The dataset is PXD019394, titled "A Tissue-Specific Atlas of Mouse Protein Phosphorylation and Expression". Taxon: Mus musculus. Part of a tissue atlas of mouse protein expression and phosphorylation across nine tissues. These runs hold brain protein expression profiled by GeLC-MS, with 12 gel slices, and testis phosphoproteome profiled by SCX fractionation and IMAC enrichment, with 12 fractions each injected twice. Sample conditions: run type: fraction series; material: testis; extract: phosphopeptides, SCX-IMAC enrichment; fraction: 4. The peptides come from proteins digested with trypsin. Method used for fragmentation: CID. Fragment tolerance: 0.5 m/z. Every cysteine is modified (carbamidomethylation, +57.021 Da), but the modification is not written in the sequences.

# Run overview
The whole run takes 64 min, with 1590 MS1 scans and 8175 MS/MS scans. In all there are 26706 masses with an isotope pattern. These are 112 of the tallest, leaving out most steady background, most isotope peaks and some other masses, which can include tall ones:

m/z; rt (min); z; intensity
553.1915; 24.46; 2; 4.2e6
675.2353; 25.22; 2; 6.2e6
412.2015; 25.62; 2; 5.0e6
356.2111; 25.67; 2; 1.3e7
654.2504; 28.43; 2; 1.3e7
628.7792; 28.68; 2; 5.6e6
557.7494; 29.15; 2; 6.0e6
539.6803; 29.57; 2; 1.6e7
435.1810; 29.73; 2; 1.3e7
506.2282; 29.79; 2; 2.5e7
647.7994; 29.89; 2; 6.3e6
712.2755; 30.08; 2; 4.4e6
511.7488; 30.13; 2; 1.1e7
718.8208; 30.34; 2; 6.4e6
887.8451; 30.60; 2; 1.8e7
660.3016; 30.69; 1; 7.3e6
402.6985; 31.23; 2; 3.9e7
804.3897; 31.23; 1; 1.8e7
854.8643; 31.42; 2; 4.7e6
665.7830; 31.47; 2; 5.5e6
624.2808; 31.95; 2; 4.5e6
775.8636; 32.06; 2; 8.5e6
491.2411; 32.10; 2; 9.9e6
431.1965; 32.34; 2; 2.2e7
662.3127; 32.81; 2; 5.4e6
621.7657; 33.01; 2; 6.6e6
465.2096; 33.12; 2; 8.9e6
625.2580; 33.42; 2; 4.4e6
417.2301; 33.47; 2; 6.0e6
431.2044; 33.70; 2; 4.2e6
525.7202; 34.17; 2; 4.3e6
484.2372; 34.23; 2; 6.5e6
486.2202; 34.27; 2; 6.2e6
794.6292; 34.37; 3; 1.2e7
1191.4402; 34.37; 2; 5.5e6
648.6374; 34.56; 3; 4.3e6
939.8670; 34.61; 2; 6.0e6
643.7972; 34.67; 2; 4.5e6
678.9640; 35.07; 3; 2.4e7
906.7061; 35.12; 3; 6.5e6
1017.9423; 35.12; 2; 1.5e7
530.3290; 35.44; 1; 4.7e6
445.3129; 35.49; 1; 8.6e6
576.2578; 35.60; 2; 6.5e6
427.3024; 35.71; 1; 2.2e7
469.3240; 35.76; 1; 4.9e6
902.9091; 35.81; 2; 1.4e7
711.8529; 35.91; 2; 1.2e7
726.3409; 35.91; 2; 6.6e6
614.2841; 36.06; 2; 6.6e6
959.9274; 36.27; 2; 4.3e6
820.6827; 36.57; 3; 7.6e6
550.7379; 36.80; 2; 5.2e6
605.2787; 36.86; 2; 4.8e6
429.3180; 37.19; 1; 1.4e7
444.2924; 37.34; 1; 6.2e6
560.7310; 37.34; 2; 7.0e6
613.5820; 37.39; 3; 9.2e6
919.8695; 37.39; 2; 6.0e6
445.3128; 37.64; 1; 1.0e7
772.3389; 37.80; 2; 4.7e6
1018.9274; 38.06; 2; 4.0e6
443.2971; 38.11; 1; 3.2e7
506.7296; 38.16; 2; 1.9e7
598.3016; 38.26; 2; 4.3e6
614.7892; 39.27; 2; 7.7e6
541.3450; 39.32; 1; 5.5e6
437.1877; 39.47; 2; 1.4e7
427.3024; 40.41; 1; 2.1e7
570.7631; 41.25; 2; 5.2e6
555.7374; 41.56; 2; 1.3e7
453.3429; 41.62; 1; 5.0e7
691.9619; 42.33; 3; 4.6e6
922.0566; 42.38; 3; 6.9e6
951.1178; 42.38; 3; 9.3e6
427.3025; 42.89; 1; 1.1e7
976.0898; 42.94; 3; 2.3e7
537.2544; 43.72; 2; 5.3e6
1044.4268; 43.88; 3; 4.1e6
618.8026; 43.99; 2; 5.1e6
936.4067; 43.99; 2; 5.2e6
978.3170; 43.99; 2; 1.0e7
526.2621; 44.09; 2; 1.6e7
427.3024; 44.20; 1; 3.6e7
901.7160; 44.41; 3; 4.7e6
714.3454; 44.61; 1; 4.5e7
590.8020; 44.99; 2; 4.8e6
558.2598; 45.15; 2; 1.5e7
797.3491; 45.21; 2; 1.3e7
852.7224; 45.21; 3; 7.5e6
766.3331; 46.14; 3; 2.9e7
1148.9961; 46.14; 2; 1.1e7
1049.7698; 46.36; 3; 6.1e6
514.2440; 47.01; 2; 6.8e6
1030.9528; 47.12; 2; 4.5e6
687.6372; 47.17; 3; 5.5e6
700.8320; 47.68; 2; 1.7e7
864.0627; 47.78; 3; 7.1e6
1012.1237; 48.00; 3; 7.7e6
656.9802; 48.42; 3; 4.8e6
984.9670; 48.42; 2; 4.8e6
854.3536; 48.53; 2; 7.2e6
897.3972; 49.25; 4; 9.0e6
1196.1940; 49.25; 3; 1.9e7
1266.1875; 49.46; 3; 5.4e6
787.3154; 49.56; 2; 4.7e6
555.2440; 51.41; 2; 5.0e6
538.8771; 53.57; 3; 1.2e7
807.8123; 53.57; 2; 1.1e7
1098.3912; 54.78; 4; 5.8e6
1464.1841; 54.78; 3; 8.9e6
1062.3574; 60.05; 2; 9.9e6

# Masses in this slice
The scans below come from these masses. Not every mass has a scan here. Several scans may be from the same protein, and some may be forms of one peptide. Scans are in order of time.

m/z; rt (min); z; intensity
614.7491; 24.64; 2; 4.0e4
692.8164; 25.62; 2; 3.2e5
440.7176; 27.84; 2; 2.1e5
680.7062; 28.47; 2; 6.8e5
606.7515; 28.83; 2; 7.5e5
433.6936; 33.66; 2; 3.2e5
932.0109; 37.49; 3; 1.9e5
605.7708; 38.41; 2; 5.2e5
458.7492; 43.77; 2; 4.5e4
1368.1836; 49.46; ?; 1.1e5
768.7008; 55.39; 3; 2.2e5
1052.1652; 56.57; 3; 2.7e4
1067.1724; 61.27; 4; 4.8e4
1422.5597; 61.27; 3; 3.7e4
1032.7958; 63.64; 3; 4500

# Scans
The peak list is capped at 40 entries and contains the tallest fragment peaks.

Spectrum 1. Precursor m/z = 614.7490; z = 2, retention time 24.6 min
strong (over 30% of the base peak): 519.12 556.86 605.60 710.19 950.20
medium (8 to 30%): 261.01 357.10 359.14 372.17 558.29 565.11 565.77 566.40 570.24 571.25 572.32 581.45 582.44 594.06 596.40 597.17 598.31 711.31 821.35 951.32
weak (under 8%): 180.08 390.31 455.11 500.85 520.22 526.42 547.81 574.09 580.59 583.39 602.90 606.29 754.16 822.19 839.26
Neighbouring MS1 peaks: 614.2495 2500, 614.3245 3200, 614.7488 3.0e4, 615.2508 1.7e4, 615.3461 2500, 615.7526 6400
Best candidate: LM[+15.9949]EEPSS[+79.9663]PSR, probability 85%; alternatively LM[+15.9949]EEPS[+79.9663]SPSR, probability 10%
The fragments leave the site open.
Protein: Membrane-anchored junction protein (Majin, Q9D992)
Explained peaks (first sequence):
  261.01 b2
  359.14 y3
  372.17 b3-H2O
  390.31 b3
  519.12 b4
  520.22 b4 iso1
  558.29 y9^2
  565.77 parent-H3PO4^2
  605.60 parent-H2O^2
  710.19 y6
  711.31 y6 iso1
  839.26 y7

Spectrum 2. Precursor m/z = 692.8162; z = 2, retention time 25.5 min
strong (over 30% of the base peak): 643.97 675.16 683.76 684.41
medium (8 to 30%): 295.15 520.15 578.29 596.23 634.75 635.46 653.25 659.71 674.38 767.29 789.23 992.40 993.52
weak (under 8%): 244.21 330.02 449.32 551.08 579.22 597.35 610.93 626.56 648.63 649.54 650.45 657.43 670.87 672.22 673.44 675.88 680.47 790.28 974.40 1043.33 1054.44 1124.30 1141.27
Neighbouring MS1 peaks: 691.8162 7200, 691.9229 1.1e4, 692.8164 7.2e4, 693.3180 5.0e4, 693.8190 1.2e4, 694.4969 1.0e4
Best candidate: APGS[+79.9663]PGAGNPPGTPK, probability 95%
Protein: Zinc finger protein 608 (Znf608, Q56A10)
Explained peaks:
  244.21 y2
  295.15 b4-H3PO4
  520.15 b7-H3PO4
  578.29 y6-H2O
  596.23 y6
  597.35 y6 iso1
  643.97 parent-H3PO4^2
  657.43 y14^2
  675.16 b8
  683.76 parent-H2O^2
  767.29 y8
  789.23 b9
  790.28 b9 iso1
  974.40 y11-H2O
  992.40 y11
  993.52 y11 iso1
  1043.33 b13-H3PO4
  1124.30 b13-NH3

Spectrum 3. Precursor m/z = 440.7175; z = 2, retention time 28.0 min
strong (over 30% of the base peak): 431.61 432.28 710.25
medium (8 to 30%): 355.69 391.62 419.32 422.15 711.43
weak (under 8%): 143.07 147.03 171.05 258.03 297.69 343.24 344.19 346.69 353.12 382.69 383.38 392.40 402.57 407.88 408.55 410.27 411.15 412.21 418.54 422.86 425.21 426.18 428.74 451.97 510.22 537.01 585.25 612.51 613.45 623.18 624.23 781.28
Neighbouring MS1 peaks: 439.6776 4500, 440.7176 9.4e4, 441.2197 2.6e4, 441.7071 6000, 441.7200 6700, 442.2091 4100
Best candidate: VASLS[+79.9663]PAR, probability 90%
Protein: Isoform 2 of Synaptopodin (Synpo, Q8CC35-2) (or a close relative)
Explained peaks:
  143.07 a2
  171.05 b2
  258.03 b3
  343.24 y3
  353.12 b4-H2O
  355.69 y6^2
  412.21 y4-H3PO4
  431.61 parent-H2O^2
  623.18 y5
  624.23 y5 iso1
  710.25 y6
  711.43 y6 iso1
  781.28 y7

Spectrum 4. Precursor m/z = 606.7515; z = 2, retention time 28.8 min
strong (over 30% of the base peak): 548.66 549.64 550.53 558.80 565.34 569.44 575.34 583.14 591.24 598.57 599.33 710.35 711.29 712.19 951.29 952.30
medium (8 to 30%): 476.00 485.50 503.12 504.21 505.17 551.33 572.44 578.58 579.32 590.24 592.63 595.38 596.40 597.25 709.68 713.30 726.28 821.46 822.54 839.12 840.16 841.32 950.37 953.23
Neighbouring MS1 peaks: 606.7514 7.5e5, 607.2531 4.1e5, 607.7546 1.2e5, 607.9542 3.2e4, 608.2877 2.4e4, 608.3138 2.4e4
Relative to scan 1, this peptide measures about 16.00 Da lighter. The peaks in common include that scan's y6 and y7. Shifted by that mass: that scan's b4 to 503.12.
Best candidate: LMEEPSS[+79.9663]PSR, probability 55%; alternatively LMEEPSSPS[+79.9663]R, probability 20%; alternatively LMEEPS[+79.9663]SPSR, probability 15%
The fragments leave the site open.
Protein: Membrane-anchored junction protein (Majin, Q9D992)
Explained peaks (first sequence):
  503.12 b4
  710.35 y6
  839.12 y7
  950.37 y8-H2O
  951.29 b8

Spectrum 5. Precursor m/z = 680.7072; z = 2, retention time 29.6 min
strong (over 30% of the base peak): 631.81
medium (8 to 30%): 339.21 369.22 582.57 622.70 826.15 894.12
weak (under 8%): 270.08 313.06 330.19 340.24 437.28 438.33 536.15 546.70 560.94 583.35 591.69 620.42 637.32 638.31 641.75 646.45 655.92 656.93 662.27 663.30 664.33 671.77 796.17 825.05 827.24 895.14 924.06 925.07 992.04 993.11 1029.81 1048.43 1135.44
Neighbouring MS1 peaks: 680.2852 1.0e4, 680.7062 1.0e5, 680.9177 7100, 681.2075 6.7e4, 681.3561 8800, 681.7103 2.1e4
Best candidate: SGS[+79.9663]CS[+79.9663]SVS[+79.9663]PPR, probability 15%; alternatively SGS[+79.9663]CSS[+79.9663]VS[+79.9663]PPR, probability 10%; alternatively S[+79.9663]GS[+79.9663]CSSVS[+79.9663]PPR, probability 10%; alternatively S[+79.9663]GSCS[+79.9663]SVS[+79.9663]PPR, probability 5%
The fragments leave the site open.
Protein: Msx2-interacting protein (Spen, Q62504), if the peptide is right
Explained peaks (first sequence):
  369.22 y3
  536.15 y4
  631.81 parent-H3PO4^2
  671.77 parent-H2O^2
  825.05 b7
  894.12 b8-H3PO4
  895.14 b8-H3PO4 iso1

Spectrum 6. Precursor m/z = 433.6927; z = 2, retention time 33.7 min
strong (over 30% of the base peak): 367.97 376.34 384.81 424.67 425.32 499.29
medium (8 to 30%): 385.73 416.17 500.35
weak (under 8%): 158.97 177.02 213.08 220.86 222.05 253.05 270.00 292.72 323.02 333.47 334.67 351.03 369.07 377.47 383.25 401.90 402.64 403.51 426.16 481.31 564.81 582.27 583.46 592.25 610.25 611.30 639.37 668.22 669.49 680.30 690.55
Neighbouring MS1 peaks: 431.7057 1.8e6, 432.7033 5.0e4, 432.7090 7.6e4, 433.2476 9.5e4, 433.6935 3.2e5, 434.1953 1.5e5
Best candidate: WT[+79.9663]PPKGT, probability 65%
Protein: Histone acetyltransferase KAT7 (Kat7, Q5SVQ0), if the peptide is right
Explained peaks:
  270.00 b2-H3PO4
  367.97 b2
  369.07 b2 iso1
  384.81 parent-H3PO4^2
  424.67 parent-H2O^2
  499.29 y5
  500.35 y5 iso1
  582.27 y6-H3PO4
  583.46 y6-H3PO4 iso1
  592.25 b5-H3PO4
  680.30 y6

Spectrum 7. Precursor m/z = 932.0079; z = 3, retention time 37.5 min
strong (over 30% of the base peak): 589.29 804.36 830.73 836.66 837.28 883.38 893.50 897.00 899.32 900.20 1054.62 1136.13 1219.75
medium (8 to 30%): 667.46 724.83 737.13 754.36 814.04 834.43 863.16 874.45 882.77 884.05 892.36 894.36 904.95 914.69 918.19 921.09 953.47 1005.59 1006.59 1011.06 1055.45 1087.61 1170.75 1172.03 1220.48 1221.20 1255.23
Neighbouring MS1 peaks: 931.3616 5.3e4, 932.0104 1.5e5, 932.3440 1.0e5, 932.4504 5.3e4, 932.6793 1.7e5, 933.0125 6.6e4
Best candidate: TSS[+79.9663]PAYSDISDAADDGGS[+79.9663]DSRSEGMR, probability 35%; alternatively TSS[+79.9663]PAYSDISDAADDGGSDSRS[+79.9663]EGMR, probability 15%; alternatively TSS[+79.9663]PAYSDISDAADDGGSDS[+79.9663]RSEGMR, probability 10%; alternatively TS[+79.9663]SPAYSDISDAADDGGS[+79.9663]DSRSEGMR, probability 10%
The fragments leave the site open.
Protein: Zinc finger protein 608 (Znf608, Q56A10), if the peptide is right
Explained peaks (first sequence):
  589.29 b6-H3PO4
  667.46 y12^2
  724.83 y13^2
  804.36 y16-H3PO4^2 or y7-H2O
  814.04 y23^3
  897.00 y17^2
  899.32 parent-H3PO4^3
  953.47 y18^2
  1005.59 y20-H3PO4^2
  1011.06 y19^2
  1054.62 y20^2
  1136.13 y21^2
  1219.75 y23^2

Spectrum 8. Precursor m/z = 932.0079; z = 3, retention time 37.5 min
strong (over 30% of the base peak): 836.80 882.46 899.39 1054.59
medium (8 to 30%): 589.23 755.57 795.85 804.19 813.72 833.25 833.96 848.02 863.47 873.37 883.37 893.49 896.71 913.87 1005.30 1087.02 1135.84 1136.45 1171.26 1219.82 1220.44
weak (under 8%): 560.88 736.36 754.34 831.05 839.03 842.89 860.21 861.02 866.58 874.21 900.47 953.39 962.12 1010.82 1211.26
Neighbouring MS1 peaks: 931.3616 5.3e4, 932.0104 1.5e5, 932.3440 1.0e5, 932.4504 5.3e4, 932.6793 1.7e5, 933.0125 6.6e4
Best candidate: TSS[+79.9663]PAYSDISDAADDGGS[+79.9663]DSRSEGMR, probability 35%; alternatively TSS[+79.9663]PAYSDISDAADDGGSDS[+79.9663]RSEGMR, probability 15%; alternatively TS[+79.9663]SPAYSDISDAADDGGS[+79.9663]DSRSEGMR, probability 10%; alternatively TSS[+79.9663]PAYSDISDAADDGGSDSRS[+79.9663]EGMR, probability 5%
The fragments leave the site open.
Protein: Zinc finger protein 608 (Znf608, Q56A10), if the peptide is right
Explained peaks (first sequence):
  560.88 y11-H3PO4^2
  589.23 b6-H3PO4
  795.85 y15^2
  813.72 y23^3
  836.80 b17-H2O^2 or y24-H3PO4^3
  848.02 y17-H3PO4^2
  896.71 y17^2
  899.39 parent-H3PO4^3
  953.39 y18^2
  962.12 y19-H3PO4^2
  1010.82 y19^2
  1054.59 y20^2
  1087.02 y21-H3PO4^2
  1135.84 y21^2
  1171.26 y23-H3PO4^2 or y22^2
  1220.44 y23^2

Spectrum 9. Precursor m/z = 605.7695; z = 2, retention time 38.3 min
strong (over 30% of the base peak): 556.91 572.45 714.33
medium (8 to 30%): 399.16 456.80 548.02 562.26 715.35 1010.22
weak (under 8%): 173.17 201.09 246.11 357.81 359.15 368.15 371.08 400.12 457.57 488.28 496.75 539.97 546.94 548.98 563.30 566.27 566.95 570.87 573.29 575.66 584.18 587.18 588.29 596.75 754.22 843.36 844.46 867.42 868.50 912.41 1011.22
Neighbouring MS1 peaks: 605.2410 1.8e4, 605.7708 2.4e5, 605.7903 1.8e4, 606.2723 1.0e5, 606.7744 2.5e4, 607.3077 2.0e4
Best candidate: SLS[+79.9663]EPEELAR, probability 99%
Protein: Protein FAM53A (Fam53a, E9PV82)
Explained peaks:
  201.09 b2
  246.11 y2
  357.81 y6^2
  359.15 y3
  399.16 b4-H3PO4
  400.12 b4-H3PO4 iso1
  456.80 y8-H3PO4^2
  488.28 y4
  496.75 y8-H2O^2
  556.91 parent-H3PO4^2
  562.26 y9^2
  566.27 a5
  596.75 parent-H2O^2
  714.33 y6
  715.35 y6 iso1
  754.22 b7-H3PO4
  843.36 y7
  844.46 y7 iso1
  867.42 b8-H3PO4
  868.50 b8-H3PO4 iso1
  912.41 y8-H3PO4
  1010.22 y8
  1011.22 y8 iso1

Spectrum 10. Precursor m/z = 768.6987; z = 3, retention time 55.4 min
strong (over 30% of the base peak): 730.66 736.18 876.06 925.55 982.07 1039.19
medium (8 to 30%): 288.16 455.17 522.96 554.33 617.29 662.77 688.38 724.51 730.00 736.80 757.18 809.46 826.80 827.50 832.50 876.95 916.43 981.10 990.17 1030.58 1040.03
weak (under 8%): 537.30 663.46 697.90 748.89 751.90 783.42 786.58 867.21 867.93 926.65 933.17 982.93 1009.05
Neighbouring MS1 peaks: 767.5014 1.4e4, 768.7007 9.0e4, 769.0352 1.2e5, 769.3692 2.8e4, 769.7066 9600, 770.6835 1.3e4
Best candidate: NLNLVSS[+79.9663]TAS[+79.9663]IKDLADVDLR, probability 70%; alternatively NLNLVSS[+79.9663]T[+79.9663]ASIKDLADVDLR, probability 10%; alternatively NLNLVSST[+79.9663]AS[+79.9663]IKDLADVDLR, probability 10%; alternatively NLNLVS[+79.9663]STAS[+79.9663]IKDLADVDLR, probability 5%
The fragments leave the site open.
Protein: Rho GTPase-activating protein 35 (Arhgap35, Q91YM2)
Explained peaks (first sequence):
  288.16 y2
  455.17 b4
  522.96 y9^2
  537.30 b5-NH3
  554.33 b5
  617.29 y5
  662.77 y11^2
  688.38 y6
  730.66 y19^3
  736.18 parent-H3PO4^3
  748.89 y13^2
  826.80 y15-H3PO4^2
  832.50 y14^2
  876.06 y15^2
  916.43 y8
  925.55 y16^2
  933.17 y17-H3PO4^2
  982.07 y17^2
  990.17 y18-H3PO4^2
  1009.05 b18^2
  1039.19 y18^2

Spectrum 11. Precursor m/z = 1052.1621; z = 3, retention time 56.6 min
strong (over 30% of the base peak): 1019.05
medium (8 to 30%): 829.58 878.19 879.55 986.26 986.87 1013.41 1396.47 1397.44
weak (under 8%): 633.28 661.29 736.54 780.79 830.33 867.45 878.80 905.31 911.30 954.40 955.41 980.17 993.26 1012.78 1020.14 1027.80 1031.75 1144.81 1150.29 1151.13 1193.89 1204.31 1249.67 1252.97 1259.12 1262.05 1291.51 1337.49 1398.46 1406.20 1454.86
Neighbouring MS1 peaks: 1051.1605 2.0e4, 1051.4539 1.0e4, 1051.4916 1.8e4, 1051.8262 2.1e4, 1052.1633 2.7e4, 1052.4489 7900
Best candidate: FEM[+15.9949]GHVRARNLAYDT[+79.9663]LPVVVHGNGPT[+79.9663]K, probability 25%; alternatively FEM[+15.9949]GHVRARNLAY[+79.9663]DTLPVVVHGNGPT[+79.9663]K, probability 15%
The fragments leave the site open.
Protein: Procollagen-lysine,2-oxoglutarate 5-dioxygenase 1 (Plod1, Q9R0E2), if the peptide is right
Explained peaks (first sequence):
  986.26 b16^2

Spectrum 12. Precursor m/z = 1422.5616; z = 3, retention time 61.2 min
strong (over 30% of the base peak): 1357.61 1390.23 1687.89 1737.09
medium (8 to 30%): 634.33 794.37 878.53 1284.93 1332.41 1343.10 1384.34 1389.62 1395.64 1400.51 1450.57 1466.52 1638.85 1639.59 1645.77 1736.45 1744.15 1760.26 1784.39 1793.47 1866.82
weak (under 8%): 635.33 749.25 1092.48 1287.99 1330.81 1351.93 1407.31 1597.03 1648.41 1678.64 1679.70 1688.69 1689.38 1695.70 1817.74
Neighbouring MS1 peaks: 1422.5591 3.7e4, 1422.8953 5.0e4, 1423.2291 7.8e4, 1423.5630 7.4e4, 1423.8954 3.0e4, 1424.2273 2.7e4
Best candidate: LYEGAFLPNFQWPQPEPDHEES[+79.9663]S[+79.9663]GEEDVEDCPSDR, probability 85%
Protein: E1A-binding protein p400 (Ep400, Q8CHI8)
Explained peaks:
  634.33 y5
  749.25 y6
  794.37 b7
  878.53 y7
  1092.48 y9
  1287.99 y21^2
  1330.81 y33^3
  1332.41 y11-H2O
  1343.10 y22-H2O^2
  1389.62 y12-H2O
  1390.23 parent-H3PO4^3
  1400.51 y23^2
  1407.31 y12
  1466.52 b12
  1639.59 y27-H3PO4^2
  1687.89 y28-H3PO4^2 or y27^2
  1737.09 y28^2
  1744.15 y29-H3PO4^2
  1784.39 y29-H2O^2
  1793.47 y29^2
  1817.74 y30-H3PO4^2
  1866.82 y30^2

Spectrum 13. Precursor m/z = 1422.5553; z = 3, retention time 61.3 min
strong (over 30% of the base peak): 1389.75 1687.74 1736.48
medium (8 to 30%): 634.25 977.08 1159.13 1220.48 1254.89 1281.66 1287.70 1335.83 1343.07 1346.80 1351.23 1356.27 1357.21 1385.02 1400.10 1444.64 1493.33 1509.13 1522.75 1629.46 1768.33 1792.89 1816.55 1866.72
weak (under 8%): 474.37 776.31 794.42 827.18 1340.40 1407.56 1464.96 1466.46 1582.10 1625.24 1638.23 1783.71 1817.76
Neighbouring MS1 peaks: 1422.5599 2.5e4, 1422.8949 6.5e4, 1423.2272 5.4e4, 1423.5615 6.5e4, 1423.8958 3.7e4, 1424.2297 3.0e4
Same precursor as scan 12 and at about the same time. Shared peaks include that scan's b7, b12, y5, y12 and y30^2.
Best candidate: LYEGAFLPNFQWPQPEPDHEES[+79.9663]S[+79.9663]GEEDVEDCPSDR, probability 85%
Protein: E1A-binding protein p400 (Ep400, Q8CHI8)
Explained peaks:
  474.37 y4
  634.25 y5
  776.31 b7-H2O
  794.42 b7
  1254.89 b21-NH3^2 or y32-H3PO4^3
  1281.66 y32-H2O^3
  1287.70 y32^3 or y21^2
  1343.07 y22-H2O^2
  1346.80 b22^2
  1385.02 y34^3
  1389.75 parent-H3PO4^3
  1407.56 y12
  1444.64 y24-H3PO4^2
  1466.46 b12
  1493.33 y24^2
  1582.10 y26-H3PO4^2
  1687.74 y28-H3PO4^2 or y27^2
  1736.48 y28^2
  1816.55 b30^2
  1866.72 y30^2

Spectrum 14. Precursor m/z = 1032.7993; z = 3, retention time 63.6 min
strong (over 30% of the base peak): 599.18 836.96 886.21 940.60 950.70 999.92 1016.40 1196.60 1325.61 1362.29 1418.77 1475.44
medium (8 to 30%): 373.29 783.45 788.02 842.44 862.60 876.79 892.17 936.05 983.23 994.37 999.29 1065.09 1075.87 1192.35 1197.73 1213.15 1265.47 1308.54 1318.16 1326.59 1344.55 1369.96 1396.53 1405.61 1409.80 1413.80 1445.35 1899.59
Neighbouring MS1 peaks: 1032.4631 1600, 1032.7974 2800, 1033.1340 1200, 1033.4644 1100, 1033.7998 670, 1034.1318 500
Best candidate: RSAVELFETYSMAAMTFNPPVES[+79.9663]SHSK, probability 25%
Explained peaks:
  599.18 b10^2
  886.21 b16-H2O^2
  950.70 y8
  999.92 parent-H3PO4^3
  1065.09 b19-H2O^2
  1196.60 b10
  1197.73 b10 iso1
  1308.54 y11
  1409.80 y12
  1475.44 b26^2

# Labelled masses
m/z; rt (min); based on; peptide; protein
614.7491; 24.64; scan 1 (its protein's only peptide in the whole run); LM[+15.9949]EEPSS[+79.9663]PSR (site uncertain); Majin (rests on one peptide)
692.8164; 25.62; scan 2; APGS[+79.9663]PGAGNPPGTPK; Znf608
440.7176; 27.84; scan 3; VASLS[+79.9663]PAR; Synpo (or a close relative)
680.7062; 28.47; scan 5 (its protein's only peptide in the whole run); SGS[+79.9663]CS[+79.9663]SVS[+79.9663]PPR (only a guess); Spen, if the peptide is right (rests on one peptide)
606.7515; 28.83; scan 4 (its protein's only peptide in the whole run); LMEEPSS[+79.9663]PSR (site uncertain); Majin (rests on one peptide)
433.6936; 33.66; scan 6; WT[+79.9663]PPKGT (uncertain); Kat7, if the peptide is right
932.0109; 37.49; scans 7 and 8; TSS[+79.9663]PAYSDISDAADDGGS[+79.9663]DSRSEGMR (only a guess); Znf608, if the peptide is right
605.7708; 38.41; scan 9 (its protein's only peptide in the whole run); SLS[+79.9663]EPEELAR; Fam53a (rests on one peptide)
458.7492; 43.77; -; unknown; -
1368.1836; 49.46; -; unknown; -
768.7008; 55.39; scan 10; NLNLVSS[+79.9663]TAS[+79.9663]IKDLADVDLR (site uncertain); Arhgap35
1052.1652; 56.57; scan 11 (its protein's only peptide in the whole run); FEM[+15.9949]GHVRARNLAYDT[+79.9663]LPVVVHGNGPT[+79.9663]K (only a guess); Plod1, if the peptide is right (rests on one peptide)
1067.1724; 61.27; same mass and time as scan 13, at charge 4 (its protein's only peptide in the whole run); LYEGAFLPNFQWPQPEPDHEES[+79.9663]S[+79.9663]GEEDVEDCPSDR; Ep400 (rests on one peptide)
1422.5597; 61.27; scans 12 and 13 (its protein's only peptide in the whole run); LYEGAFLPNFQWPQPEPDHEES[+79.9663]S[+79.9663]GEEDVEDCPSDR; Ep400 (rests on one peptide)
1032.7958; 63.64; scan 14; RSAVELFETYSMAAMTFNPPVES[+79.9663]SHSK (only a guess); -